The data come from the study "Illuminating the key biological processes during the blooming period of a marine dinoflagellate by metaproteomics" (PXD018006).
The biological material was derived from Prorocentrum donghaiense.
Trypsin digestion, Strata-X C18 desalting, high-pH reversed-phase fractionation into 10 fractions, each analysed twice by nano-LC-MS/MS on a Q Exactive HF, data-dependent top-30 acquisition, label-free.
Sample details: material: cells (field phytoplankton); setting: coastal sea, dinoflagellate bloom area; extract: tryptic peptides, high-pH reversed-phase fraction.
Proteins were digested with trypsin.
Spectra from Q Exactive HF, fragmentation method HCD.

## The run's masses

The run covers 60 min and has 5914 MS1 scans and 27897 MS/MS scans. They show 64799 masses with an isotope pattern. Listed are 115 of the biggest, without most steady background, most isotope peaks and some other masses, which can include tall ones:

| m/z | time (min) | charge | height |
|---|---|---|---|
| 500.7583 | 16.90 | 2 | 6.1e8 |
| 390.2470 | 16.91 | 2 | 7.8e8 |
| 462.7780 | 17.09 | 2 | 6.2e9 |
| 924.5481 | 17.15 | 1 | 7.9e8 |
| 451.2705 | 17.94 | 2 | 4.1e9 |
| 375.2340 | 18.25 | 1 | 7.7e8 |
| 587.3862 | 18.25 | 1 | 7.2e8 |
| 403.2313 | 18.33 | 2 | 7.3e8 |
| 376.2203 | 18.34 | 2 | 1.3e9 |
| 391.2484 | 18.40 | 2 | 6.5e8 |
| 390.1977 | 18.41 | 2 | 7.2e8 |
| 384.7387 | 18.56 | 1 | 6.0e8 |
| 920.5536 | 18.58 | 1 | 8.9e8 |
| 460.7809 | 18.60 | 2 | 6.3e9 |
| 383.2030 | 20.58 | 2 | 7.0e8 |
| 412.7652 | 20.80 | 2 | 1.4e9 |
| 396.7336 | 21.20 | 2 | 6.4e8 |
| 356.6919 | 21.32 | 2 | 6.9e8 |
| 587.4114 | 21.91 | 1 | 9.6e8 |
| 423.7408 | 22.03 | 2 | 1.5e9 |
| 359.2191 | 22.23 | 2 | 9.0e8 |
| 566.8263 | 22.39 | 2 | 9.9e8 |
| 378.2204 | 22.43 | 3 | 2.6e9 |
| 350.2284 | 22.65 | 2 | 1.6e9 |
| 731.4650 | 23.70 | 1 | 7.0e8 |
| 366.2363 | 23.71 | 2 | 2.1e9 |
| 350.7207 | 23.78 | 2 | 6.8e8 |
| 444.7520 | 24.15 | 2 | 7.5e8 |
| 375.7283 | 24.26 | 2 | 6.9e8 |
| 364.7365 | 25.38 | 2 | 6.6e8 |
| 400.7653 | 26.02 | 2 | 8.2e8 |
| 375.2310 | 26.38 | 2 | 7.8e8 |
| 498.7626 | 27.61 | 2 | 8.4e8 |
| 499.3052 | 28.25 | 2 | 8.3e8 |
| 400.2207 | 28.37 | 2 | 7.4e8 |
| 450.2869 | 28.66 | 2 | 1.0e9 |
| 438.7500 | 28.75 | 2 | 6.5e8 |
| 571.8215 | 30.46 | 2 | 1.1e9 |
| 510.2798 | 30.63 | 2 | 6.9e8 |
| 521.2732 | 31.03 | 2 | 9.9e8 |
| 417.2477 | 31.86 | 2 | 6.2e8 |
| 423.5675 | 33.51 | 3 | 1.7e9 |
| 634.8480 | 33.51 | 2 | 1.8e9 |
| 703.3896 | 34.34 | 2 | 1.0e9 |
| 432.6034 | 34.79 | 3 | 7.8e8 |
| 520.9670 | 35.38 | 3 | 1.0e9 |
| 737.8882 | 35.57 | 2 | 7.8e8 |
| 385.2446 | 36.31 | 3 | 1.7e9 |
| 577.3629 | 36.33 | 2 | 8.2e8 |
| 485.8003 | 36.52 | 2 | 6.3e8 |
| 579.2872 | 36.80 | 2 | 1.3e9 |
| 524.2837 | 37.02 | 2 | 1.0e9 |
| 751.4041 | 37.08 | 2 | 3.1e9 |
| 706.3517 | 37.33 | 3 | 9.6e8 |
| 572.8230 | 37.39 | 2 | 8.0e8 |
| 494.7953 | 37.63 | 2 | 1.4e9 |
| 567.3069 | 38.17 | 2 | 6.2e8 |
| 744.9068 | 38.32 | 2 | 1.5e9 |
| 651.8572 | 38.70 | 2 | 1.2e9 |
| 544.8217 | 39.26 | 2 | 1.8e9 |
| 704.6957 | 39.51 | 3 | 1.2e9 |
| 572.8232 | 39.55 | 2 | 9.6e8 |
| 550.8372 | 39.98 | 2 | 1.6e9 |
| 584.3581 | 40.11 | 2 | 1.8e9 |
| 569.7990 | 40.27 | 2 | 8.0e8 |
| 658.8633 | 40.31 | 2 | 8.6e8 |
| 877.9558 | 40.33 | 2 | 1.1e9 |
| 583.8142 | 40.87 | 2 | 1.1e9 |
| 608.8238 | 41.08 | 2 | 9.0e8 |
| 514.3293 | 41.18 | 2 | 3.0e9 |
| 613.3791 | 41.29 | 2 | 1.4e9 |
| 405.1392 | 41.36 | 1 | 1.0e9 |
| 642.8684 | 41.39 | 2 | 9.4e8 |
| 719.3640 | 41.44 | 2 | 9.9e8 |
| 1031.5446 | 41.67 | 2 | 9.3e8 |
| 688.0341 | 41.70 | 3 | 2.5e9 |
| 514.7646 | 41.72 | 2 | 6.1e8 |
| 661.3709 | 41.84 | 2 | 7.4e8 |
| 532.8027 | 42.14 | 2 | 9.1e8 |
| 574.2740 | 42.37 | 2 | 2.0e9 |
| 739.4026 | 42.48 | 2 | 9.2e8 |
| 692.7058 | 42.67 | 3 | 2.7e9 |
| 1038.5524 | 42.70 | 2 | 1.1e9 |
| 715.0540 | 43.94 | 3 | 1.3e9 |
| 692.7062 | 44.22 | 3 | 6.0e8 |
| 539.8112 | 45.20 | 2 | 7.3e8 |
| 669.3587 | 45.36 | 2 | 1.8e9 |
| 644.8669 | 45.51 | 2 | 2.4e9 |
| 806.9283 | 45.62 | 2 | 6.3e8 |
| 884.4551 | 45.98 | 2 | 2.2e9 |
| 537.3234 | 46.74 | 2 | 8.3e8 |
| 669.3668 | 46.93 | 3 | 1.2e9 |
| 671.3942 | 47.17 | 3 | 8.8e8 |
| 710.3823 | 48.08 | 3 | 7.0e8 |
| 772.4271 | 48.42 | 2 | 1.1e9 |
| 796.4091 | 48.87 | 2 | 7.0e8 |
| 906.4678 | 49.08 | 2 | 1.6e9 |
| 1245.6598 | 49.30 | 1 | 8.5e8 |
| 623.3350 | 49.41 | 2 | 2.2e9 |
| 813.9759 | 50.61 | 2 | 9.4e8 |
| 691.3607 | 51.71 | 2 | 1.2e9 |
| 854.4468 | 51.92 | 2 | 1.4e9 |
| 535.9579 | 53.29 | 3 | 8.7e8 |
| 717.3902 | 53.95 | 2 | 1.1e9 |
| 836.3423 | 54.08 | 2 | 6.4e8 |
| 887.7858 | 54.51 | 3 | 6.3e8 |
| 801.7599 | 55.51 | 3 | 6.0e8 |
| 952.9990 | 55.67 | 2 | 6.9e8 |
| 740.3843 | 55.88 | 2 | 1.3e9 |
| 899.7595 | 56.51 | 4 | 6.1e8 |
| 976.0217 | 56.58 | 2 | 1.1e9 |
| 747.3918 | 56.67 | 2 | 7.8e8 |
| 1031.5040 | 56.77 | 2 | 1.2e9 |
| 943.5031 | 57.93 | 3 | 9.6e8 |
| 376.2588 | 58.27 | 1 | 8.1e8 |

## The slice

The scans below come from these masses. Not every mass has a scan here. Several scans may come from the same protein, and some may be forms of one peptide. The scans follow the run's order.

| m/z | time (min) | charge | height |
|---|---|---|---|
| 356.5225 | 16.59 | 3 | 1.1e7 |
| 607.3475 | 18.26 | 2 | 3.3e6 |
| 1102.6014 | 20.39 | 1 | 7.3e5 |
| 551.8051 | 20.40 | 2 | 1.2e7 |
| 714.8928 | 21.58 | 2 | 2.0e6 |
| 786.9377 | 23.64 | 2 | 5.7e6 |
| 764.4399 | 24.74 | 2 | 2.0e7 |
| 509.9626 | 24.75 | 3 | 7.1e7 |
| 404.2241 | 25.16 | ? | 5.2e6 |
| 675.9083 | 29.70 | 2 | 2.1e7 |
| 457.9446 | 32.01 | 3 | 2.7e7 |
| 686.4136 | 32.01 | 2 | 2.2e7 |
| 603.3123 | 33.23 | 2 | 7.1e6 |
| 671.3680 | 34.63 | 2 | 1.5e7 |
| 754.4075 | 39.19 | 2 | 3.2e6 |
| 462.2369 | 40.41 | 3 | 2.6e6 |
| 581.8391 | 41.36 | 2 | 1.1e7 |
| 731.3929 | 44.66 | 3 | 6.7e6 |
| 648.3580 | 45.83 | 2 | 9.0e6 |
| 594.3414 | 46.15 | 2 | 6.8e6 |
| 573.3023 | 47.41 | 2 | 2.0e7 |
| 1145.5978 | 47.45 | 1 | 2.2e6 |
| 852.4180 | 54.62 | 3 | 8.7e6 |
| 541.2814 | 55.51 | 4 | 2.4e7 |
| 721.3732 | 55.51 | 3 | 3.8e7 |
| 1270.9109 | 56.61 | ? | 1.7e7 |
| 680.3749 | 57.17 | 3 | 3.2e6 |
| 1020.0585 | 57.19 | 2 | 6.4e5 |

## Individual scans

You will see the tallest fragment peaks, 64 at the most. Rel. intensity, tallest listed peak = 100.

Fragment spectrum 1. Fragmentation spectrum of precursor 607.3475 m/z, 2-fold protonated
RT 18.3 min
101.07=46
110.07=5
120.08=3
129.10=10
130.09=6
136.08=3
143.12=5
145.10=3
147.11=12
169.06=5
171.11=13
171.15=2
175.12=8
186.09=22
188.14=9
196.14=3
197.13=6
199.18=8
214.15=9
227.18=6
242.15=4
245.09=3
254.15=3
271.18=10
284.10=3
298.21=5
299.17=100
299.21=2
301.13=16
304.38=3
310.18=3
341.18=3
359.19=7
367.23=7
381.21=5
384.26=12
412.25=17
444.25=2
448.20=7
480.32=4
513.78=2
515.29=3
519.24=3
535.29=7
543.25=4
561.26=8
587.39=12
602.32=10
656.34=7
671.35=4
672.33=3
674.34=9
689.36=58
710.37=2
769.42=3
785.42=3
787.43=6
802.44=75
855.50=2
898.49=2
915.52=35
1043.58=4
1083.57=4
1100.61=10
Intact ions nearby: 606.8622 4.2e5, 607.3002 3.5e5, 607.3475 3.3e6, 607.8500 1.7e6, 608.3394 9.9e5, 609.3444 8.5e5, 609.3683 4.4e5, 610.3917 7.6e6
Matched peaks:
m/z 147.11: y1 +K
m/z 359.19: y3 +PD
m/z 515.29: y4 +R
m/z 602.32: y5 +S
m/z 689.36: y6 +S
m/z 802.44: y7 +I
m/z 915.52: y8 +I
m/z 1043.58: y9 +Q
m/z 1100.61: y10 +G
m/z 171.11: b2 +IG
m/z 299.17: b3 +Q
m/z 412.25: b4 +I
m/z 855.50: b8
m/z 129.10: y1-H2O
m/z 130.09: y1-NH3
m/z 341.18: y3-H2O
m/z 671.35: y6-H2O
m/z 672.33: y6-NH3
m/z 785.42: y7-NH3
m/z 898.49: y8-NH3
m/z 513.78: y9-NH3++
m/z 1083.57: y10-NH3
m/z 143.12: a2
m/z 271.18: a3
m/z 384.26: a4
m/z 186.09: internal GQ
m/z 199.18: internal II-CO
m/z 214.15: internal QI-CO
m/z 227.18: internal II
m/z 242.15: internal QI
m/z 101.07: imm(Q)
Plausible peptides:
#1 IGQIISSRPDK, high, 99%
From: ABC1 atypical kinase-like domain-containing protein (PCOR1329_LOCUS18099, A0ABN9R6Q2, Prorocentrum cordatum)

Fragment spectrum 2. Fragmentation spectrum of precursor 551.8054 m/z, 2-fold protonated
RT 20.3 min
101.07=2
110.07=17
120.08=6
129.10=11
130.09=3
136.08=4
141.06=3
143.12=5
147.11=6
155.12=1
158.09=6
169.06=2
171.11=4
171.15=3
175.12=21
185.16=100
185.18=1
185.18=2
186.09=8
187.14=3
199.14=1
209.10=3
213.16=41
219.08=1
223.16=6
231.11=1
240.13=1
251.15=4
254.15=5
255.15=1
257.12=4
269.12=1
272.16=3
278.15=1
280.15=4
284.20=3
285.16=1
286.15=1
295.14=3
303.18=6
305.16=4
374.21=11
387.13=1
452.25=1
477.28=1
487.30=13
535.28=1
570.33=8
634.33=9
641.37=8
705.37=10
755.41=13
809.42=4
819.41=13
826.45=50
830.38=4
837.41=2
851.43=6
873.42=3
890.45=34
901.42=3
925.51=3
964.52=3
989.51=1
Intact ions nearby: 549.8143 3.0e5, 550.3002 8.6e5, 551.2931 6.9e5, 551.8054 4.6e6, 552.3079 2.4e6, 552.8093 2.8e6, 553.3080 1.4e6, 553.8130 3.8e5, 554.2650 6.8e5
Matched peaks:
m/z 175.12: y1 +R
m/z 303.18: y2 +Q
m/z 374.21: y3 +A
m/z 487.30: y4 +L
m/z 634.33: y5 +M(+15.99)
m/z 705.37: y6 +A
m/z 819.41: y7 +N
m/z 890.45: y8 +A
m/z 989.51: y9 +V
m/z 213.16: b2 +LV
m/z 284.20: b3 +A
m/z 158.09: y1-NH3
m/z 286.15: y2-NH3
m/z 570.33: y5-CH4SO
m/z 641.37: y6-CH4SO
m/z 755.41: y7-CH4SO
m/z 826.45: y8-CH4SO
m/z 873.42: y8-NH3
m/z 925.51: y9-CH4SO
m/z 452.25: b5-NH3
m/z 185.16: a2
m/z 143.12: internal VA-CO
m/z 171.11: internal VA
m/z 186.09: internal AN
m/z 219.08: internal AM(+15.99)
m/z 257.12: internal ANA
m/z 101.07: imm(Q)
Plausible peptides:
#1 LVANAM(+15.99)LAQR, high, 99%
From: UDP-glucose 6-dehydrogenase (PCOR1329_LOCUS39441, A0ABN9TII2, Prorocentrum cordatum)

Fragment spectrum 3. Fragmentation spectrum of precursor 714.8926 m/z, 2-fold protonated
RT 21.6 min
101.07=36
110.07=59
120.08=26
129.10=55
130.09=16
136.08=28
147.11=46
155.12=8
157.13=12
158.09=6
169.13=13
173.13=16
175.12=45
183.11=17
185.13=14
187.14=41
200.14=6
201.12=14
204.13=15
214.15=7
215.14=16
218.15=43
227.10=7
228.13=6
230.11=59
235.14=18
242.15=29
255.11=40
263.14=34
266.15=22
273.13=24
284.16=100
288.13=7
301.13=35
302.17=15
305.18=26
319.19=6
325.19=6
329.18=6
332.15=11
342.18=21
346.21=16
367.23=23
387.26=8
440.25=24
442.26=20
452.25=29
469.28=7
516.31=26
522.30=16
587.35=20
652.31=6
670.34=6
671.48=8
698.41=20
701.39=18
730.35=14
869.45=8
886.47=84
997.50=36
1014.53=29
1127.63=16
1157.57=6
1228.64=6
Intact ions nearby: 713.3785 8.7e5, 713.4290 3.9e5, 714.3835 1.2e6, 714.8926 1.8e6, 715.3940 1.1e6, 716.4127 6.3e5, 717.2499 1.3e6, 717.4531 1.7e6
Matched peaks:
m/z 147.11: y1 +K
m/z 218.15: y2 +A
m/z 346.21: y3 +Q
m/z 516.31: y5 +GL
m/z 587.35: y6 +A
m/z 701.39: y7 +N
m/z 886.47: y9 +GQ
m/z 1014.53: y10 +Q
m/z 201.12: b2 +IS
m/z 302.17: b3 +T
m/z 129.10: y1-H2O
m/z 130.09: y1-NH3
m/z 200.14: y2-H2O
m/z 329.18: y3-NH3
m/z 442.26: y4-NH3
m/z 869.45: y9-NH3
m/z 997.50: y10-NH3
m/z 183.11: b2-H2O
m/z 284.16: b3-H2O
m/z 173.13: a2
m/z 242.15: internal AGL
m/z 101.07: imm(Q)
Plausible peptides:
#1 ISTLQGQNAGLQAK, high, 99%
From: Uncharacterized protein (PCOR1329_LOCUS23340, A0ABN9RVA1, Prorocentrum cordatum)

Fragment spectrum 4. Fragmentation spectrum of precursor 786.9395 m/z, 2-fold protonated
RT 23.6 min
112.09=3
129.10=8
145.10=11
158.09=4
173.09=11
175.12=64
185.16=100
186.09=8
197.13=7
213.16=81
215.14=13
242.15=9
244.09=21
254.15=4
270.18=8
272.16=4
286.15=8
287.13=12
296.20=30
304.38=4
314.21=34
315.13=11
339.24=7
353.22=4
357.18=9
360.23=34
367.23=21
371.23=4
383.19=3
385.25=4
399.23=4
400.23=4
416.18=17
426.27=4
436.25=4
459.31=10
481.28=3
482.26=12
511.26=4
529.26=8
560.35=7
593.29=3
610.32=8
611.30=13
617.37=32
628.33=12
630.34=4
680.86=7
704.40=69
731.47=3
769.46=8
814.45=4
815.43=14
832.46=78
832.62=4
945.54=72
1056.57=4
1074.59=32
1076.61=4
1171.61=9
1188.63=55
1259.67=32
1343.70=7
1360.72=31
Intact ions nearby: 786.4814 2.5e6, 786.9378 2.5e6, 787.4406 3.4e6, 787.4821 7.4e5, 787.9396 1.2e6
Matched peaks: no ion series assigned
Plausible peptides: not identified

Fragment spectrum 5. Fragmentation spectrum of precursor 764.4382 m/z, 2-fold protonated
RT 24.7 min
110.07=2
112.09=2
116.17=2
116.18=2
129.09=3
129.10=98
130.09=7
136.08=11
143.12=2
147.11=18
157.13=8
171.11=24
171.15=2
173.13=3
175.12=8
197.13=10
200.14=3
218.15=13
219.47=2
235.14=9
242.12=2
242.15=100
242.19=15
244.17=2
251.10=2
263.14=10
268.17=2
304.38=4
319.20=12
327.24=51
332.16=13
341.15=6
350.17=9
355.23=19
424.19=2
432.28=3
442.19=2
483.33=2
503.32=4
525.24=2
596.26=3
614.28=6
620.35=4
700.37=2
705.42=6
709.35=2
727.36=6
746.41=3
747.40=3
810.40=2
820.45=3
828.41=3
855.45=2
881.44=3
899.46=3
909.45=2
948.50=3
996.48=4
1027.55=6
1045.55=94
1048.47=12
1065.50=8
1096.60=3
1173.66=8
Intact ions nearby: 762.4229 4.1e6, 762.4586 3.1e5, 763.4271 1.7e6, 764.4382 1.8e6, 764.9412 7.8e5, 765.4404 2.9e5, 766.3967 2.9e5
Matched peaks:
m/z 147.11: y1 +K
m/z 218.15: y2 +A
m/z 319.20: y3 +T
m/z 432.28: y4 +L
m/z 503.32: y5 +A
m/z 705.42: y7 +TT
m/z 820.45: y8 +D
m/z 948.50: y10 +GA
m/z 1045.55: y11 +P
m/z 1173.66: y12 +K
m/z 171.11: b2 +LG
m/z 242.15: b3 +A
m/z 355.23: b4 +I
m/z 483.33: b5 +K
m/z 1096.60: b12
m/z 129.10: y1-H2O
m/z 130.09: y1-NH3
m/z 200.14: y2-H2O
m/z 1027.55: y11-H2O
m/z 143.12: a2
m/z 327.24: a4
m/z 242.19: internal IK
m/z 341.15: internal PGAD
m/z 442.19: internal PGADT
Plausible peptides:
#1 LGAIKPGADTTALTAK, high, 99%
From: ABC1 atypical kinase-like domain-containing protein (PCOR1329_LOCUS18099, A0ABN9R6Q2, Prorocentrum cordatum)

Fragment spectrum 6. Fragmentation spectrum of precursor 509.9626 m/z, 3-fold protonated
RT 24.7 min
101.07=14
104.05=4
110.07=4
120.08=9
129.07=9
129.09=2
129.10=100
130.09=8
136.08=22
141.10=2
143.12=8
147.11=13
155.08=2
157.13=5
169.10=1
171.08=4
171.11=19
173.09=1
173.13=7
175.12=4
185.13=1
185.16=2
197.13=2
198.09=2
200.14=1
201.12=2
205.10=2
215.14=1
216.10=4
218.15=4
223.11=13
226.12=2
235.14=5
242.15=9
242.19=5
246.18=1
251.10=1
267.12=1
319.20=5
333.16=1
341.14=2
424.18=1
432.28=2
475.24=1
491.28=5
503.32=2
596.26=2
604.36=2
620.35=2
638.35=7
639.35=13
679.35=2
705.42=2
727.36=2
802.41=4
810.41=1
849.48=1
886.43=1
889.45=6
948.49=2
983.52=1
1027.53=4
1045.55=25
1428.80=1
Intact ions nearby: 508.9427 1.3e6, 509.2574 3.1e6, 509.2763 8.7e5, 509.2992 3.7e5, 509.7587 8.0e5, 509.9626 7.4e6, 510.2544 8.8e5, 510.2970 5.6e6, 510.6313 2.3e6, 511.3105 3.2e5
Same neutral mass as scan 5, at another charge and at about the same time. Shared peaks include that scan's y1, y2, y3, y4, y5, y7, y10 and y11.
Matched peaks:
m/z 147.11: y1 +K
m/z 218.15: y2 +A
m/z 319.20: y3 +T
m/z 432.28: y4 +L
m/z 503.32: y5 +A
m/z 604.36: y6 +T
m/z 705.42: y7 +T
m/z 948.49: y10 +GAD
m/z 1045.55: y11 +P
m/z 171.11: b2 +LG
m/z 242.15: b3 +A
m/z 129.10: y1-H2O
m/z 130.09: y1-NH3
m/z 200.14: y2-H2O
m/z 201.12: y2-NH3
m/z 1027.53: y11-H2O
m/z 143.12: a2
m/z 226.12: internal PGA
m/z 341.14: internal PGAD
Plausible peptides:
#1 LGAIKPGADTTALTAK, high, 99%
From: ABC1 atypical kinase-like domain-containing protein (PCOR1329_LOCUS18099, A0ABN9R6Q2, Prorocentrum cordatum)

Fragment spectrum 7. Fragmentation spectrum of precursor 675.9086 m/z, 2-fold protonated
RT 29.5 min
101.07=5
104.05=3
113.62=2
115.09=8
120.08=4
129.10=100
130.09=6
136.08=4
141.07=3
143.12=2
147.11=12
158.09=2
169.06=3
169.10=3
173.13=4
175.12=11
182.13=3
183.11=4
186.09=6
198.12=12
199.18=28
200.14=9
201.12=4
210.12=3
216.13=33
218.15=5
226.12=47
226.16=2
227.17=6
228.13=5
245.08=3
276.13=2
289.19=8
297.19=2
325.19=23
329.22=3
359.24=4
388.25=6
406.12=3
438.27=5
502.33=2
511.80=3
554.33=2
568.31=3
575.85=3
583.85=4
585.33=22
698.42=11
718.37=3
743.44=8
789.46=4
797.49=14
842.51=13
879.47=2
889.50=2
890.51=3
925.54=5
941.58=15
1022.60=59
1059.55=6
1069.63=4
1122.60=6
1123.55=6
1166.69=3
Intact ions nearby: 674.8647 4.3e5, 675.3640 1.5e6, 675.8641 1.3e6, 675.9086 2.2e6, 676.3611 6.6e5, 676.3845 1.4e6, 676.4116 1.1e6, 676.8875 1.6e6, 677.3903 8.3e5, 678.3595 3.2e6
Matched peaks:
m/z 175.12: y1 +R
m/z 359.24: y3 +AL
m/z 585.33: y5 +PE
m/z 698.42: y6 +I
m/z 797.49: y7 +V
m/z 925.54: y8 +Q
m/z 1022.60: y9 +P
m/z 511.80: y9++
m/z 575.85: y10++ +K
m/z 201.12: b2 +IS
m/z 329.22: b3 +K
m/z 554.33: b5 +PQ
m/z 158.09: y1-NH3
m/z 568.31: y5-NH3
m/z 183.11: b2-H2O
m/z 173.13: a2
m/z 325.19: internal PQV
m/z 101.07: imm(Q)
Plausible peptides:
#1 ISKPQVIPEALR, high, 99%
From: B30.2/SPRY domain-containing protein (PCOR1329_LOCUS33903, A0ABN9SZ08, Prorocentrum cordatum)

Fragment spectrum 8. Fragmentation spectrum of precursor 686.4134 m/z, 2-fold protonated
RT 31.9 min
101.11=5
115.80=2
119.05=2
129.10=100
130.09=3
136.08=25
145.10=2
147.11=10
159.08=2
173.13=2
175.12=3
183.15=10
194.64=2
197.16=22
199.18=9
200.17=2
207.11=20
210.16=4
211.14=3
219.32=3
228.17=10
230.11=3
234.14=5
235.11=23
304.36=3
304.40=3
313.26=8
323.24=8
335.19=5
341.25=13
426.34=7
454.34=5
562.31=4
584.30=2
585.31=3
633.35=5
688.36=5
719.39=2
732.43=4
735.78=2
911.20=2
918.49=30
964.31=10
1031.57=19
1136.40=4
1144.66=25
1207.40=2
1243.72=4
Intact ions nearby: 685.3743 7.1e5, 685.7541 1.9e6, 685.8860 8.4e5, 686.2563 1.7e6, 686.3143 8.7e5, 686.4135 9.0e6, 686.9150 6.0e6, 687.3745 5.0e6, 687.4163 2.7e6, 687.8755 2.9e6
Matched peaks:
m/z 147.11: y1 +K
m/z 234.14: y2 +S
m/z 335.19: y3 +T
m/z 562.31: y5 +NL
m/z 633.35: y6 +A
m/z 732.43: y7 +V
m/z 918.49: y9 +GE
m/z 1031.57: y10 +I
m/z 1144.66: y11 +I
m/z 1243.72: y12 +V
m/z 228.17: b2 +KV
m/z 341.25: b3 +I
m/z 454.34: b4 +I
m/z 129.10: y1-H2O
m/z 130.09: y1-NH3
m/z 210.16: b2-H2O
m/z 211.14: b2-NH3
m/z 323.24: b3-H2O
m/z 101.11: a1
m/z 200.17: a2
m/z 313.26: a3
m/z 426.34: a4
Plausible peptides:
#1 KVIIGEVANLTSK, high, 99%
From: Uncharacterized protein (PCOR1329_LOCUS23340, A0ABN9RVA1, Prorocentrum cordatum)

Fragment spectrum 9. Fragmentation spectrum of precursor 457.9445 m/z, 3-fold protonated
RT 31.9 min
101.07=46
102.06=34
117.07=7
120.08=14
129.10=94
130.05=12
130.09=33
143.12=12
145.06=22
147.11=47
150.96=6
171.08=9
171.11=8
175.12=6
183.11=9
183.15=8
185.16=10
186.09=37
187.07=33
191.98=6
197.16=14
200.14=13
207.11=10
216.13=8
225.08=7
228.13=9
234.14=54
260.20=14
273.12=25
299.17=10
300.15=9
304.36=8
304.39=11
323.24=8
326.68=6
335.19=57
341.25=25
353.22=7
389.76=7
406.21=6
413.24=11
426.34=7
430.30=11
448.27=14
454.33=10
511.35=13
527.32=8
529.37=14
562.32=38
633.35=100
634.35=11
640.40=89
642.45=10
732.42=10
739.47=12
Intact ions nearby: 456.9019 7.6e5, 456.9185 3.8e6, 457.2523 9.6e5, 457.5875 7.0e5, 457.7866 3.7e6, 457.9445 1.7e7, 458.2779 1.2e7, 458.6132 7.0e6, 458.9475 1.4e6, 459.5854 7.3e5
The same neutral mass as scan 8, in a different charge state and at about the same time. The peaks in common include that scan's b3, b4, y1, y2, y3, y5, y6 and y7.
Matched peaks:
m/z 147.11: y1 +K
m/z 234.14: y2 +S
m/z 335.19: y3 +T
m/z 448.27: y4 +L
m/z 562.32: y5 +N
m/z 633.35: y6 +A
m/z 732.42: y7 +V
m/z 341.25: b3 +KVI
m/z 454.33: b4 +I
m/z 511.35: b5 +G
m/z 640.40: b6 +E
m/z 739.47: b7 +V
m/z 129.10: y1-H2O
m/z 130.09: y1-NH3
m/z 216.13: y2-H2O
m/z 323.24: b3-H2O
m/z 426.34: a4
m/z 143.12: internal IG-CO
m/z 171.11: internal IG
m/z 186.09: internal AN
m/z 187.07: internal GE
m/z 200.14: internal NL-CO
m/z 228.13: internal NL
m/z 299.17: internal ANL
m/z 300.15: internal IGE
m/z 413.24: internal IIGE
m/z 102.06: imm(E)
Plausible peptides:
#1 KVIIGEVANLTSK, high, 99%
From: Uncharacterized protein (PCOR1329_LOCUS23340, A0ABN9RVA1, Prorocentrum cordatum)

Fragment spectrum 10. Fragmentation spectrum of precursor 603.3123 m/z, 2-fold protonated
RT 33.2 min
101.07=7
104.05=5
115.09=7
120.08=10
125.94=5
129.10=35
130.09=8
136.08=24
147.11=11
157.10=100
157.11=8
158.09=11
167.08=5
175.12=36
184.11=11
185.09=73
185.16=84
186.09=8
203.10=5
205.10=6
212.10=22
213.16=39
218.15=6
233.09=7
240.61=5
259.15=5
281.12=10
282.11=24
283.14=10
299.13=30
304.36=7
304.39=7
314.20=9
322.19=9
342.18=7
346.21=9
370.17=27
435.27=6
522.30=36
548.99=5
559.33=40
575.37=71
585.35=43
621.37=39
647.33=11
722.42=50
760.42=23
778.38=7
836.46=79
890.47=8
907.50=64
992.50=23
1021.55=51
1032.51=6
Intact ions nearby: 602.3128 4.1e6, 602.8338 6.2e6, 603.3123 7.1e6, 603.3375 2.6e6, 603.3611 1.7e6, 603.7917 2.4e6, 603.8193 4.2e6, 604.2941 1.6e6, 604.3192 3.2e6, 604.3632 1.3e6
Matched peaks:
m/z 175.12: y1 +R
m/z 322.19: y2 +F
m/z 435.27: y3 +L
m/z 522.30: y4 +S
m/z 621.37: y5 +V
m/z 722.42: y6 +T
m/z 836.46: y7 +N
m/z 907.50: y8 +A
m/z 1021.55: y9 +N
m/z 185.09: b2 +SP
m/z 299.13: b3 +N
m/z 370.17: b4 +A
m/z 157.11: y1-H2O
m/z 158.09: y1-NH3
m/z 890.47: y8-NH3
m/z 167.08: b2-H2O
m/z 281.12: b3-H2O
m/z 282.11: b3-NH3
m/z 157.10: a2
m/z 342.18: a4
m/z 184.11: internal PN-CO
m/z 186.09: internal NA
m/z 212.10: internal PN
m/z 283.14: internal PNA
m/z 120.08: imm(F)
Plausible peptides:
#1 SPNANTVSLFR, fairly high, 90%
From: B30.2/SPRY domain-containing protein (PCOR1329_LOCUS33903, A0ABN9SZ08, Prorocentrum cordatum)

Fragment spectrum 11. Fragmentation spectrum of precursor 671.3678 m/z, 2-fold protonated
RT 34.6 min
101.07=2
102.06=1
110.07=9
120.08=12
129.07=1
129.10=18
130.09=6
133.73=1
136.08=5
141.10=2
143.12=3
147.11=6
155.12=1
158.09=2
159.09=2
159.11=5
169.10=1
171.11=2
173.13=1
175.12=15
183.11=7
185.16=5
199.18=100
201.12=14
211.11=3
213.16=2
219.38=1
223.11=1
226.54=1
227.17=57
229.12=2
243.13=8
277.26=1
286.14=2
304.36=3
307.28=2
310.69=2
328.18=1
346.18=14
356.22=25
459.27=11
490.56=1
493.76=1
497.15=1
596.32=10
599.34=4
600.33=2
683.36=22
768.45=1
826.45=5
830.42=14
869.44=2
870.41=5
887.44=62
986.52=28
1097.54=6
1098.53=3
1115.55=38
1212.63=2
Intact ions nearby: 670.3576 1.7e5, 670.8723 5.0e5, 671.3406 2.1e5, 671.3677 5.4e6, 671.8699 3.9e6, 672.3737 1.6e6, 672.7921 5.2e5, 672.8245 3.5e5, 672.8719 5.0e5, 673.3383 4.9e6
Matched peaks:
m/z 175.12: y1 +R
m/z 346.18: y3 +GN
m/z 459.27: y4 +L
m/z 596.32: y5 +H
m/z 683.36: y6 +S
m/z 830.42: y7 +F
m/z 887.44: y8 +G
m/z 986.52: y9 +V
m/z 493.76: y9++
m/z 1115.55: y10 +E
m/z 227.17: b2 +LI
m/z 356.22: b3 +E
m/z 158.09: y1-NH3
m/z 869.44: y8-H2O
m/z 870.41: y8-NH3
m/z 1097.54: y10-H2O
m/z 1098.53: y10-NH3
m/z 199.18: a2
m/z 143.12: internal LG-CO
m/z 171.11: internal LG
m/z 201.12: internal EV-CO
m/z 211.11: internal EV-H2O
m/z 229.12: internal EV
m/z 243.13: internal IE
m/z 286.14: internal EVG
m/z 102.06: imm(E)
m/z 110.07: imm(H)
m/z 120.08: imm(F)
Plausible peptides:
#1 LIEVGFSHLGNR, high, 99%
From: glycylpeptide N-tetradecanoyltransferase (PCOR1329_LOCUS68789, A0ABN9WRX3, Prorocentrum cordatum)

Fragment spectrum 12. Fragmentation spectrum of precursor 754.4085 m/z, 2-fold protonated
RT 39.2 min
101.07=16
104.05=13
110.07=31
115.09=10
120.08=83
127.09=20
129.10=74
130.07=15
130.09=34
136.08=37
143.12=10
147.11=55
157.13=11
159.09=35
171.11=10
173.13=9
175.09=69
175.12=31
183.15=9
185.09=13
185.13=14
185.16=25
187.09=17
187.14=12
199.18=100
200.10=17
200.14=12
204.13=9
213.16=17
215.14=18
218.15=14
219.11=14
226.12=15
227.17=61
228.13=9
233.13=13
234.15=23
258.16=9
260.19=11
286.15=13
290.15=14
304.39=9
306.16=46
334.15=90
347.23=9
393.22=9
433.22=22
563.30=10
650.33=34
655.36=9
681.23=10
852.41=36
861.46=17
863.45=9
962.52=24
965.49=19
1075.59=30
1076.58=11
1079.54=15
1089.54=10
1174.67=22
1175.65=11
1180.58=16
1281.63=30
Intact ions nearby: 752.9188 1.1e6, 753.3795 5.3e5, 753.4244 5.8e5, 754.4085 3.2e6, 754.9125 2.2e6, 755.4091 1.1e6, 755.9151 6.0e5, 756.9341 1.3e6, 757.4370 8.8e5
Matched peaks:
m/z 147.11: y1 +K
m/z 234.15: y2 +S
m/z 347.23: y3 +L
m/z 563.30: y5 +SE
m/z 650.33: y6 +S
m/z 852.41: y7 +W(+15.99)
m/z 965.49: y8 +L
m/z 1079.54: y9 +N
m/z 1180.58: y10 +T
m/z 1281.63: y11 +T
m/z 227.17: b2 +IL
m/z 129.10: y1-H2O
m/z 130.09: y1-NH3
m/z 199.18: a2
m/z 159.09: imm(W)
Plausible peptides:
#1 ILTTNLW(+15.99)SSELSK, fairly high, 90%
From: UDP-glucose 6-dehydrogenase (PCOR1329_LOCUS39441, A0ABN9TII2, Prorocentrum cordatum)

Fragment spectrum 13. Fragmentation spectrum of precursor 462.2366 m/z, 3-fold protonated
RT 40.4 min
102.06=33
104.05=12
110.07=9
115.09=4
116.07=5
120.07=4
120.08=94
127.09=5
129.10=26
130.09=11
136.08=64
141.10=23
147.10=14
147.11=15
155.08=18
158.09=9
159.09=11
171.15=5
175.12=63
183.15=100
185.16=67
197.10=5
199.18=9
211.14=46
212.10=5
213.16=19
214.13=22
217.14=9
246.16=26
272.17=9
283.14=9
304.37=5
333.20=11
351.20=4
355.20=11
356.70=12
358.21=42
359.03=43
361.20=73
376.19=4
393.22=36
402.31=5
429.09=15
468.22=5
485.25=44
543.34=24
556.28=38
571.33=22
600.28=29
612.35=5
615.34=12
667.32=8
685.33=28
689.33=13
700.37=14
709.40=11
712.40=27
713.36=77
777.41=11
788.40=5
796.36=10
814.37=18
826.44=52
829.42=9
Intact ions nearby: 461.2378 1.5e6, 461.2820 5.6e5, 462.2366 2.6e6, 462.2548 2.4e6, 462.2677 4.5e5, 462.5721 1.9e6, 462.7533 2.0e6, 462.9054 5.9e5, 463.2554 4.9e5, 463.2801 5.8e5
Matched peaks:
m/z 175.12: y1 +R
m/z 246.16: y2 +A
m/z 393.22: y3 +F
m/z 556.28: y4 +Y
m/z 685.33: y5 +E
m/z 814.37: y6 +E
m/z 214.13: b2 +GR
m/z 361.20: b3 +F
m/z 571.33: b5 +PI
m/z 700.37: b6 +E
m/z 829.42: b7 +E
m/z 158.09: y1-NH3
m/z 376.19: y3-NH3
m/z 667.32: y5-H2O
m/z 796.36: y6-H2O
m/z 197.10: b2-NH3
m/z 333.20: a3
m/z 543.34: a5
m/z 102.06: imm(E)
m/z 120.08: imm(F)
m/z 136.08: imm(Y)
Plausible peptides:
#1 GRFPIEEYFAR, high, 99%
From: SPX domain-containing protein (PCOR1329_LOCUS18832, A0ABN9RAR4, Prorocentrum cordatum)

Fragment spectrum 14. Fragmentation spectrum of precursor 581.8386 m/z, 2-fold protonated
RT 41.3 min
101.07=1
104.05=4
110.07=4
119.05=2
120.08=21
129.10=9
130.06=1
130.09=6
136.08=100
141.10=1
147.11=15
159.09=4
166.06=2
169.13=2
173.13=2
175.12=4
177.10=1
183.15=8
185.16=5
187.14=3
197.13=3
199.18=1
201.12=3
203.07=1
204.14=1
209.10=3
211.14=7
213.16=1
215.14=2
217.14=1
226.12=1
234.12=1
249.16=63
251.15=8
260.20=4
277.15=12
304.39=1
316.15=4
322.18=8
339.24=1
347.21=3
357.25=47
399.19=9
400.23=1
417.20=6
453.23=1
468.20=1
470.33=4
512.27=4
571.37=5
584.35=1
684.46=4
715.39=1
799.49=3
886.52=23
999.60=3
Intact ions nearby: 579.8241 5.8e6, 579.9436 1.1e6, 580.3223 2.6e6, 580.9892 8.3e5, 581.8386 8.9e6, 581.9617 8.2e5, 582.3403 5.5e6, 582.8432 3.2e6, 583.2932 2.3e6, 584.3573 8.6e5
Matched peaks:
m/z 147.11: y1 +K
m/z 260.20: y2 +L
m/z 357.25: y3 +P
m/z 470.33: y4 +L
m/z 571.37: y5 +T
m/z 684.46: y6 +I
m/z 799.49: y7 +D
m/z 886.52: y8 +S
m/z 999.60: y9 +L
m/z 277.15: b2 +YL
m/z 129.10: y1-H2O
m/z 130.09: y1-NH3
m/z 339.24: y3-H2O
m/z 249.16: a2
m/z 173.13: internal LS-CO
m/z 183.15: internal LP-CO
m/z 187.14: internal IT-CO
m/z 197.13: internal IT-H2O
m/z 201.12: internal LS
m/z 203.07: internal SD
m/z 211.14: internal LP
m/z 215.14: internal IT
m/z 316.15: internal LSD
m/z 417.20: internal SDIT
m/z 136.08: imm(Y)
Plausible peptides:
#1 YLSDITLPLK, high, 99%
From: Phosphomannomutase (PCOR1329_LOCUS83567, A0ABN9Y8Q8, Prorocentrum cordatum)

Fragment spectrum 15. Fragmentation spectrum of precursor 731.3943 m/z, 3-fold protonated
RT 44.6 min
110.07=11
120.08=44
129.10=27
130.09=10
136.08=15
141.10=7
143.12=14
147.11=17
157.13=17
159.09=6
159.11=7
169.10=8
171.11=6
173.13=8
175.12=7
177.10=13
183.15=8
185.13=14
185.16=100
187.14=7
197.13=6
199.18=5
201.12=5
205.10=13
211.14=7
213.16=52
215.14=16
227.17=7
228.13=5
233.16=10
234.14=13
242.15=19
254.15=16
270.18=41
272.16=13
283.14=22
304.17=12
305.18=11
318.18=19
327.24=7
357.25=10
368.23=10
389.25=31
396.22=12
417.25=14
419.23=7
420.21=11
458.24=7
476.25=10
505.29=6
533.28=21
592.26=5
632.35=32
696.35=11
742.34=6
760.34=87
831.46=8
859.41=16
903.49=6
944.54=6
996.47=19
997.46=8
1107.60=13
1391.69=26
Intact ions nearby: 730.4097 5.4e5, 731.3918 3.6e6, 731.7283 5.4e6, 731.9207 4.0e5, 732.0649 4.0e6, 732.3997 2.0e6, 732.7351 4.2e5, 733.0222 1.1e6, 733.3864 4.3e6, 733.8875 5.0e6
Matched peaks: no ion series assigned
Plausible peptides: no reliable match

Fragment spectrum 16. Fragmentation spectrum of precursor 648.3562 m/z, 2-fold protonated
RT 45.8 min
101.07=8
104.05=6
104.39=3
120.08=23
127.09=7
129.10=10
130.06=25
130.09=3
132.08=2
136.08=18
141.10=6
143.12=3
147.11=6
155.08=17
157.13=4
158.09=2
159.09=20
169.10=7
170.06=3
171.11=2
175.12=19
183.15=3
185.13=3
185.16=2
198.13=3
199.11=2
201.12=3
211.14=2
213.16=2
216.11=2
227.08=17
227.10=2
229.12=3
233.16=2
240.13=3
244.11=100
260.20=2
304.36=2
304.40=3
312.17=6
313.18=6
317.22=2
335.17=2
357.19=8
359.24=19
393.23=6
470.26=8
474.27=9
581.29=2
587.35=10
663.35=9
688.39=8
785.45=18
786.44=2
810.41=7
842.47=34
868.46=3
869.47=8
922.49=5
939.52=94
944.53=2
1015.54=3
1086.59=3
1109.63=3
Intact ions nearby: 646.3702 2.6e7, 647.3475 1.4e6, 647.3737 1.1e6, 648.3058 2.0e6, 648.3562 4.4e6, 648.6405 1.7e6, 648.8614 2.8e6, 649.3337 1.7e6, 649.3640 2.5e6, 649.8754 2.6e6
Matched peaks:
m/z 175.12: y1 +R
m/z 359.24: y3 +AL
m/z 474.27: y4 +D
m/z 587.35: y5 +L
m/z 688.39: y6 +T
m/z 785.45: y7 +P
m/z 393.23: y7++
m/z 842.47: y8 +G
m/z 939.52: y9 +P
m/z 470.26: y9++
m/z 1109.63: y11 +GI
m/z 244.11: b2 +WG
m/z 357.19: b3 +I
m/z 158.09: y1-NH3
m/z 922.49: y9-NH3
m/z 216.11: a2
m/z 127.09: internal PG-CO
m/z 143.12: internal GI-CO
m/z 155.08: internal PG
m/z 157.13: internal AL-CO
m/z 171.11: internal GI
m/z 183.15: internal IP-CO
m/z 185.13: internal AL
m/z 199.11: internal PT
m/z 201.12: internal LD-CO
m/z 211.14: internal IP
m/z 229.12: internal LD
m/z 581.29: internal PGPTLD
m/z 159.09: imm(W)
Plausible peptides:
#1 WGIPGPTLDALR, high, 99%
From: Uncharacterized protein (PCOR1329_LOCUS58370, A0ABN9VIR8, Prorocentrum cordatum)

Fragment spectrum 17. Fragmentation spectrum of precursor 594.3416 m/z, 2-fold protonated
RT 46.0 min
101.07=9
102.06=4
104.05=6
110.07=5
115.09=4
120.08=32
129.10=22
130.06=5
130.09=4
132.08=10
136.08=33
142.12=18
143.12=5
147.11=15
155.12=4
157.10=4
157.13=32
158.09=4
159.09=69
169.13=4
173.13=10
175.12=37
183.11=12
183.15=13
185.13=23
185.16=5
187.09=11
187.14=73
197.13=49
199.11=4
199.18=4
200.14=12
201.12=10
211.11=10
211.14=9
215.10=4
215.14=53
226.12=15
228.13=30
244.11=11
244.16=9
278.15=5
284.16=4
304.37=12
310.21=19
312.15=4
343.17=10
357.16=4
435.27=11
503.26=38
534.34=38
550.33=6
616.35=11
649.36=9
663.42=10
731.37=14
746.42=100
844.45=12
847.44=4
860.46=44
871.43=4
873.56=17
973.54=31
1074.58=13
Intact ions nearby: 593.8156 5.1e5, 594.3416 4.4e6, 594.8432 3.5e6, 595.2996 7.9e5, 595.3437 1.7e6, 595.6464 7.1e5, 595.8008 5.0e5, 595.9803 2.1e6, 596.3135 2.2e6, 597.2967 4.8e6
Matched peaks:
m/z 175.12: y1 +R
m/z 435.27: y3 +FL
m/z 534.34: y4 +V
m/z 649.36: y5 +D
m/z 746.42: y6 +P
m/z 860.46: y7 +N
m/z 973.54: y8 +L
m/z 1074.58: y9 +T
m/z 215.14: b2 +IT
m/z 158.09: y1-NH3
m/z 197.13: b2-H2O
m/z 310.21: b3-H2O
m/z 187.14: a2
m/z 200.14: internal LN-CO
m/z 215.10: internal DV
m/z 228.13: internal LN
m/z 312.15: internal PDV
m/z 120.08: imm(F)
Plausible peptides:
#1 ITLNPDVFLR, high, 99%
From: WWE domain-containing protein (PCOR1329_LOCUS60135, A0ABN9VQ38, Prorocentrum cordatum)

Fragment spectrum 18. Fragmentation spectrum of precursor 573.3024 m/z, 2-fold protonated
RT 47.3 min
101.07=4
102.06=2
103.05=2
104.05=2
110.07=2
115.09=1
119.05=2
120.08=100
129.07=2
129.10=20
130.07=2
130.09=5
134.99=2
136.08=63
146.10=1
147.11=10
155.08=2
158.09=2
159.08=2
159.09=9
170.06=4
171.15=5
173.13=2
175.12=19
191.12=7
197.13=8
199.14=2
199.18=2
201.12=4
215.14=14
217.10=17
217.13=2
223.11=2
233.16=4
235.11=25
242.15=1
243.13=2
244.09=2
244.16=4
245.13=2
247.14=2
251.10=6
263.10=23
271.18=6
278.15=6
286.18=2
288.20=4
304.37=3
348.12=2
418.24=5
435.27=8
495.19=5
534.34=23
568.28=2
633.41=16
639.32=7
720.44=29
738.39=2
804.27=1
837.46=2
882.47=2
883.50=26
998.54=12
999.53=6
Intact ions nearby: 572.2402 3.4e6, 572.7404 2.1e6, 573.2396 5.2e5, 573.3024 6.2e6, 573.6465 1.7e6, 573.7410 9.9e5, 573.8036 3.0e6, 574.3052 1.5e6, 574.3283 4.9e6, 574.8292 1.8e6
Matched peaks:
m/z 175.12: y1 +R
m/z 288.20: y2 +L
m/z 435.27: y3 +F
m/z 534.34: y4 +V
m/z 633.41: y5 +V
m/z 720.44: y6 +S
m/z 883.50: y7 +Y
m/z 998.54: y8 +D
m/z 263.10: b2 +FD
m/z 158.09: y1-NH3
m/z 271.18: y2-NH3
m/z 418.24: y3-NH3
m/z 495.19: b4-H2O
m/z 235.11: a2
m/z 171.15: internal VV-CO
m/z 199.14: internal VV
m/z 223.11: internal YS-CO
m/z 247.14: internal VF
m/z 251.10: internal YS
m/z 286.18: internal SVV
m/z 120.08: imm(F)
m/z 136.08: imm(Y)
Plausible peptides:
#1 FDYSVVFLR, high, 99%
From: glycylpeptide N-tetradecanoyltransferase (PCOR1329_LOCUS68789, A0ABN9WRX3, Prorocentrum cordatum)

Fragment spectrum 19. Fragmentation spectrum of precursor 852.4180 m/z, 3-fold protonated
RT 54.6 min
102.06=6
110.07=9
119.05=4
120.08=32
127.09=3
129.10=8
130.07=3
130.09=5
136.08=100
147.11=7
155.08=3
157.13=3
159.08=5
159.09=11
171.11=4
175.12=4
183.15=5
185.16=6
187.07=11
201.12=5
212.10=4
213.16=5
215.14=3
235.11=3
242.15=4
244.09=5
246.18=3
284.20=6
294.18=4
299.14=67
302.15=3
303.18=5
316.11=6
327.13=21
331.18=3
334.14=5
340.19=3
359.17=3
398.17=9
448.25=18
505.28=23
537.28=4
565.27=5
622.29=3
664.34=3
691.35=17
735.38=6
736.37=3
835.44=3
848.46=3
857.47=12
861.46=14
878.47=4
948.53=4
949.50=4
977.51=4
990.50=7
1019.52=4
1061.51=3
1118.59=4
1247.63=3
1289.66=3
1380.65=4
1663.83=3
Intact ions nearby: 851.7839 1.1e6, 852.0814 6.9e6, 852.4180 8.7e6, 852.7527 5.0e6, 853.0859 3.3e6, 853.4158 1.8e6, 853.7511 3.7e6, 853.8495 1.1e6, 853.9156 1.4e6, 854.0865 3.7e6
Matched peaks:
m/z 147.11: y1 +K
m/z 294.18: y2 +F
m/z 448.25: y4 +PG
m/z 505.28: y5 +G
m/z 691.35: y6 +W
m/z 861.46: y8 +GI
m/z 990.50: y9 +E
m/z 327.13: b2 +YY
m/z 398.17: b3 +A
m/z 1061.51: b10
m/z 129.10: y1-H2O
m/z 130.09: y1-NH3
m/z 299.14: a2
m/z 127.09: internal GP-CO
m/z 155.08: internal GP
m/z 159.08: internal GE-CO
m/z 171.11: internal GL
m/z 187.07: internal GE
m/z 212.10: internal GPG
m/z 235.11: internal YA
m/z 284.20: internal GLI
m/z 302.15: internal PGF
m/z 334.14: internal FEG
m/z 359.17: internal GPGF
m/z 102.06: imm(E)
m/z 110.07: imm(H)
m/z 120.08: imm(F)
m/z 136.08: imm(Y)
m/z 159.09: imm(W)
Plausible peptides:
#1 YYAAGEVHGLIEDFEGIWGPGFK, fairly high, 90%
From: sulfate adenylyltransferase (PCOR1329_LOCUS81251, A0ABN9Y181, Prorocentrum cordatum)

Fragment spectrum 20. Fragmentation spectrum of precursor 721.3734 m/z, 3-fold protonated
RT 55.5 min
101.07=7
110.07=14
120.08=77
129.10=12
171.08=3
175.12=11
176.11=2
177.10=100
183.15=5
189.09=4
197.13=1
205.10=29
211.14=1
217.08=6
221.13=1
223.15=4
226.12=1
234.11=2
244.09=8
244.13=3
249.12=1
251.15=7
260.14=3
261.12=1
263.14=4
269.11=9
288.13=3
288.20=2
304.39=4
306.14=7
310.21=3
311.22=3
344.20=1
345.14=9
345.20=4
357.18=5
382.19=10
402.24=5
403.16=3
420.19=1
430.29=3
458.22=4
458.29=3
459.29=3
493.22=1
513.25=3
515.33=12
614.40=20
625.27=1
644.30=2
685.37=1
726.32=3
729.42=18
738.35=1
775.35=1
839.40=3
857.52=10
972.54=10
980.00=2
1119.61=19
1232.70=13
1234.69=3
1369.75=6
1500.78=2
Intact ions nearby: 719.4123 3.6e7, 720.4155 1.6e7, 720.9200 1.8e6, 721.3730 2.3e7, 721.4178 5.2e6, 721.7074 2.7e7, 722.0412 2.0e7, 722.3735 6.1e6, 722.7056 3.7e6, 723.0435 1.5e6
Matched peaks:
m/z 175.12: y1 +R
m/z 288.20: y2 +L
m/z 402.24: y3 +N
m/z 515.33: y4 +L
m/z 614.40: y5 +V
m/z 729.42: y6 +D
m/z 857.52: y7 +K
m/z 972.54: y8 +D
m/z 1119.61: y9 +F
m/z 1232.70: y10 +L
m/z 1369.75: y11 +H
m/z 685.37: y11++
m/z 1500.78: y12 +M
m/z 205.10: b2 +GF
m/z 306.14: b3 +T
m/z 288.13: b3-H2O
m/z 403.16: b4-H2O
m/z 644.30: b6-H2O
m/z 513.25: b9-H2O++
m/z 177.10: a2
m/z 189.09: internal TD-CO
m/z 217.08: internal TD
m/z 221.13: internal FT-CO
m/z 223.15: internal HL-CO
m/z 244.09: internal DQ
m/z 244.13: internal DK
m/z 249.12: internal FT
m/z 251.15: internal HL
m/z 269.11: internal MH
m/z 345.14: internal TDQ
m/z 357.18: internal DQL
m/z 382.19: internal LMH
m/z 458.22: internal TDQL
m/z 101.07: imm(Q)
m/z 110.07: imm(H)
m/z 120.08: imm(F)
Plausible peptides:
#1 GFTDQLMHLFDKDVLNLR, high, 99%
From: Uncharacterized protein (PCOR1329_LOCUS61968, A0ABN9VYK0, Prorocentrum cordatum)

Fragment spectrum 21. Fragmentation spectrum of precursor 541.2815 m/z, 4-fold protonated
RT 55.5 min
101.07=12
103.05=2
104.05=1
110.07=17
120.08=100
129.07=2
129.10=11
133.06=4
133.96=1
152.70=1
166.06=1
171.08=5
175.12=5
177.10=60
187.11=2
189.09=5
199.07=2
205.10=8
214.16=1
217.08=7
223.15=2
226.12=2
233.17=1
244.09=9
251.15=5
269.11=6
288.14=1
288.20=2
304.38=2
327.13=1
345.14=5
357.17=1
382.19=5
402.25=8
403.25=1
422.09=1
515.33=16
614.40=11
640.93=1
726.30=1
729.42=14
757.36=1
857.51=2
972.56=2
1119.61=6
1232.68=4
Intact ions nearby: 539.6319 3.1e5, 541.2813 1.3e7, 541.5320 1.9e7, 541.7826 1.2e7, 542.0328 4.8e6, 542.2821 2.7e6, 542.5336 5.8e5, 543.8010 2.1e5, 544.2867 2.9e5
The same neutral mass as scan 20, at another charge and at about the same time. Shared peaks include scan 20's y3, y4, y5, y6, y7, y8, y9 and y10.
Matched peaks:
m/z 175.12: y1 +R
m/z 288.20: y2 +L
m/z 402.25: y3 +N
m/z 515.33: y4 +L
m/z 614.40: y5 +V
m/z 729.42: y6 +D
m/z 857.51: y7 +K
m/z 972.56: y8 +D
m/z 1119.61: y9 +F
m/z 1232.68: y10 +L
m/z 205.10: b2 +GF
m/z 288.14: b3-H2O
m/z 177.10: a2
m/z 189.09: internal TD-CO
m/z 199.07: internal TD-H2O
m/z 217.08: internal TD
m/z 223.15: internal HL-CO
m/z 244.09: internal DQ
m/z 251.15: internal HL
m/z 269.11: internal MH
m/z 327.13: internal TDQ-H2O
m/z 345.14: internal TDQ
m/z 357.17: internal DQL
m/z 382.19: internal LMH
m/z 101.07: imm(Q)
m/z 104.05: imm(M)
m/z 110.07: imm(H)
m/z 120.08: imm(F)
Plausible peptides:
#1 GFTDQLMHLFDKDVLNLR, high, 99%
From: Uncharacterized protein (PCOR1329_LOCUS61968, A0ABN9VYK0, Prorocentrum cordatum)

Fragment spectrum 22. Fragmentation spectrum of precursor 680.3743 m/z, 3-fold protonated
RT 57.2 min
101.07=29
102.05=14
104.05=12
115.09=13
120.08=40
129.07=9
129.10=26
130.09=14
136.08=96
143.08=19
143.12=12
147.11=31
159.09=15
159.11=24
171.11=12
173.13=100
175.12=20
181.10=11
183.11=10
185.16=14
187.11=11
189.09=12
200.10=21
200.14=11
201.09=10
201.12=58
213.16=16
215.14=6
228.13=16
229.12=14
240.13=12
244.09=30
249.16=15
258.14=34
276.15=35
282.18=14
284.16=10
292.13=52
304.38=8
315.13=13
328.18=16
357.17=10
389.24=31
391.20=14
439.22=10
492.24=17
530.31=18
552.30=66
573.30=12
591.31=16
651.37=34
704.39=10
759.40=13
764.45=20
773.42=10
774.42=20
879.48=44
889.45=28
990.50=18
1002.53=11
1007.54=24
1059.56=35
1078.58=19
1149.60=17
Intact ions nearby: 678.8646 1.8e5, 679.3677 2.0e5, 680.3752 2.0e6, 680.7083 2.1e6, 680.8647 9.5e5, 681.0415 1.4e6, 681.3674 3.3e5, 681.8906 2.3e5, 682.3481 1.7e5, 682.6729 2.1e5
Matched peaks:
m/z 147.11: y1 +K
m/z 276.15: y2 +E
m/z 389.24: y3 +L
m/z 552.30: y4 +Y
m/z 651.37: y5 +V
m/z 764.45: y6 +L
m/z 879.48: y7 +D
m/z 1007.54: y8 +Q
m/z 1078.58: y9 +A
m/z 201.12: b2 +SL
m/z 492.24: b4 +YQ
m/z 591.31: b5 +V
m/z 704.39: b6 +L
m/z 129.10: y1-H2O
m/z 130.09: y1-NH3
m/z 258.14: y2-H2O
m/z 990.50: y8-NH3
m/z 183.11: b2-H2O
m/z 573.30: b5-H2O
m/z 773.42: b7-H2O
m/z 173.13: a2
m/z 115.09: internal AA-CO
m/z 143.08: internal AA
m/z 143.12: internal VA-CO
m/z 159.11: internal SV-CO
m/z 171.11: internal VA
m/z 185.16: internal VL-CO
m/z 187.11: internal SV
m/z 200.10: internal AQ
m/z 200.14: internal QV-CO
m/z 213.16: internal VL
m/z 228.13: internal QV
m/z 229.12: internal DL
m/z 244.09: internal QD
m/z 292.13: internal YQ
m/z 315.13: internal AQD
m/z 328.18: internal DLV
m/z 357.17: internal QDL
m/z 391.20: internal YQV
m/z 101.07: imm(Q)
m/z 102.05: imm(E)
m/z 136.08: imm(Y)
Plausible peptides:
#1 SLYQVLSVAAQDLVYLEK, high, 99%
From: Transmembrane protein 147 (PCOR1329_LOCUS80683, A0ABN9XXE4, Prorocentrum cordatum)

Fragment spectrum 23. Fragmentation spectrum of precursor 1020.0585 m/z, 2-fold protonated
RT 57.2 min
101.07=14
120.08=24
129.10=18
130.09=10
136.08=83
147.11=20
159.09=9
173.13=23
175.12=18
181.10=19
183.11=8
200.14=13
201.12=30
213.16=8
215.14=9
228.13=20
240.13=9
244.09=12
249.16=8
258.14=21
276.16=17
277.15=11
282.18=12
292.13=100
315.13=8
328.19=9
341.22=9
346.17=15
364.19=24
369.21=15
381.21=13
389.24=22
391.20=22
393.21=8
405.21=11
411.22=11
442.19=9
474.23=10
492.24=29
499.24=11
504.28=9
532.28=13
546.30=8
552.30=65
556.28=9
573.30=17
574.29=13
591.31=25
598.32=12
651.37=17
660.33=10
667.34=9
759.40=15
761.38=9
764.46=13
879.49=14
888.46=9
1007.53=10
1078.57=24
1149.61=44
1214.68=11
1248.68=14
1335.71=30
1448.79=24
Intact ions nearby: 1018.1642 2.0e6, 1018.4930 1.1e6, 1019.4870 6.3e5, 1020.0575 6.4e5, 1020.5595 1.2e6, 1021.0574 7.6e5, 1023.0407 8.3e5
The same neutral mass as scan 22, in a different charge state and at about the same time. Shared peaks include scan 22's y1, y2, y3, y4, y5, y6, y7 and y9.
Matched peaks:
m/z 147.11: y1 +K
m/z 276.16: y2 +E
m/z 389.24: y3 +L
m/z 552.30: y4 +Y
m/z 651.37: y5 +V
m/z 764.46: y6 +L
m/z 879.49: y7 +D
m/z 1078.57: y9 +AQ
m/z 1149.61: y10 +A
m/z 1248.68: y11 +V
m/z 1335.71: y12 +S
m/z 1448.79: y13 +L
m/z 201.12: b2 +SL
m/z 364.19: b3 +Y
m/z 492.24: b4 +Q
m/z 591.31: b5 +V
m/z 129.10: y1-H2O
m/z 130.09: y1-NH3
m/z 258.14: y2-H2O
m/z 183.11: b2-H2O
m/z 346.17: b3-H2O
m/z 474.23: b4-H2O
m/z 573.30: b5-H2O
m/z 574.29: b5-NH3
m/z 173.13: a2
m/z 200.14: internal QV-CO
m/z 213.16: internal VL
m/z 228.13: internal QV
m/z 244.09: internal QD
m/z 249.16: internal LY-CO
m/z 277.15: internal LY
m/z 292.13: internal YQ
m/z 315.13: internal AQD
m/z 328.19: internal DLV
m/z 341.22: internal QVL
m/z 391.20: internal YQV
m/z 405.21: internal LYQ
m/z 504.28: internal LYQV
m/z 101.07: imm(Q)
m/z 136.08: imm(Y)
Plausible peptides:
#1 SLYQVLSVAAQDLVYLEK, high, 99%
From: Transmembrane protein 147 (PCOR1329_LOCUS80683, A0ABN9XXE4, Prorocentrum cordatum)

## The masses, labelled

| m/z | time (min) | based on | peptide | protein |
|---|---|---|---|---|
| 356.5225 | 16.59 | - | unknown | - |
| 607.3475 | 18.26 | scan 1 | IGQIISSRPDK | ABC1 atypical kinase-like domain-containing protein (A0ABN9R6Q2) |
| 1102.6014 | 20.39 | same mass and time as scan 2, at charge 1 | LVANAM(+15.99)LAQR | UDP-glucose 6-dehydrogenase (A0ABN9TII2) |
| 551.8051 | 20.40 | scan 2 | LVANAM(+15.99)LAQR | UDP-glucose 6-dehydrogenase (A0ABN9TII2) |
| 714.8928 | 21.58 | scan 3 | ISTLQGQNAGLQAK | Uncharacterized protein (A0ABN9RVA1) |
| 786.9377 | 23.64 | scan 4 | unknown | - |
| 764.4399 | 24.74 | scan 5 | LGAIKPGADTTALTAK | ABC1 atypical kinase-like domain-containing protein (A0ABN9R6Q2) |
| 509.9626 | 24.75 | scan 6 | LGAIKPGADTTALTAK | ABC1 atypical kinase-like domain-containing protein (A0ABN9R6Q2) |
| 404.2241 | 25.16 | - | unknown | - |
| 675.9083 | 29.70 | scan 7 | ISKPQVIPEALR | B30.2/SPRY domain-containing protein (A0ABN9SZ08) |
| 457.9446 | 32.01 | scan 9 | KVIIGEVANLTSK | Uncharacterized protein (A0ABN9RVA1) |
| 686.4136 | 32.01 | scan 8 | KVIIGEVANLTSK | Uncharacterized protein (A0ABN9RVA1) |
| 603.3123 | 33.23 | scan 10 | SPNANTVSLFR | B30.2/SPRY domain-containing protein (A0ABN9SZ08) |
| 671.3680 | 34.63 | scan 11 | LIEVGFSHLGNR | glycylpeptide N-tetradecanoyltransferase (A0ABN9WRX3) |
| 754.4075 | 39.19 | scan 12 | ILTTNLW(+15.99)SSELSK | UDP-glucose 6-dehydrogenase (A0ABN9TII2) |
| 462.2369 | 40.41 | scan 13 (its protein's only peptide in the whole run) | GRFPIEEYFAR | SPX domain-containing protein (A0ABN9RAR4) (rests on one peptide) |
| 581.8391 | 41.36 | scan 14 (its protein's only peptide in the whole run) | YLSDITLPLK | Phosphomannomutase (A0ABN9Y8Q8) (rests on one peptide) |
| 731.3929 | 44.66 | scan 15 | unknown | - |
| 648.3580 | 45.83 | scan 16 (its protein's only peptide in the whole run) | WGIPGPTLDALR | Uncharacterized protein (A0ABN9VIR8) (rests on one peptide) |
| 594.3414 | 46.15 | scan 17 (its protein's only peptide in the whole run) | ITLNPDVFLR | WWE domain-containing protein (A0ABN9VQ38) (rests on one peptide) |
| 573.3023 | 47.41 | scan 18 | FDYSVVFLR | glycylpeptide N-tetradecanoyltransferase (A0ABN9WRX3) |
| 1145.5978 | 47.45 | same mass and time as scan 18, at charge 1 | FDYSVVFLR | glycylpeptide N-tetradecanoyltransferase (A0ABN9WRX3) |
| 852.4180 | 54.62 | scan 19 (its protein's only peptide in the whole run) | YYAAGEVHGLIEDFEGIWGPGFK | sulfate adenylyltransferase (A0ABN9Y181) (rests on one peptide) |
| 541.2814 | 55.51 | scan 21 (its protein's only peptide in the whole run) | GFTDQLMHLFDKDVLNLR | Uncharacterized protein (A0ABN9VYK0) (rests on one peptide) |
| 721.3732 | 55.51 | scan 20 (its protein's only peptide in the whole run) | GFTDQLMHLFDKDVLNLR | Uncharacterized protein (A0ABN9VYK0) (rests on one peptide) |
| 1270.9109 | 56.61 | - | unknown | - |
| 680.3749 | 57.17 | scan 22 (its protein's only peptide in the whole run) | SLYQVLSVAAQDLVYLEK | Transmembrane protein 147 (A0ABN9XXE4) (rests on one peptide) |
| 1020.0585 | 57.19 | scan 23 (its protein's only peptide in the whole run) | SLYQVLSVAAQDLVYLEK | Transmembrane protein 147 (A0ABN9XXE4) (rests on one peptide) |

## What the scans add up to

- Scans 1, 5 and 6: 2 peptides of ABC1 atypical kinase-like domain-containing protein (PCOR1329_LOCUS18099, A0ABN9R6Q2, Prorocentrum cordatum). These scans cover residues 75-85 and 346-361 of its 398 residues.
- Scans 2 and 12: 2 peptides of UDP-glucose 6-dehydrogenase (PCOR1329_LOCUS39441, A0ABN9TII2, Prorocentrum cordatum). These scans cover residues 189-211 of its 450 residues.
- Scans 3, 8 and 9: 2 peptides of Uncharacterized protein (PCOR1329_LOCUS23340, A0ABN9RVA1, Prorocentrum cordatum). These scans cover residues 244-256 and 453-466 of its 681 residues.
- Scans 7 and 10: 2 peptides of B30.2/SPRY domain-containing protein (PCOR1329_LOCUS33903, A0ABN9SZ08, Prorocentrum cordatum). These scans cover residues 668-678 and 683-694 of its 1394 residues.
- Scans 11 and 18: 2 peptides of glycylpeptide N-tetradecanoyltransferase (PCOR1329_LOCUS68789, A0ABN9WRX3, Prorocentrum cordatum). These scans cover residues 206-214 and 609-620 of its 1005 residues.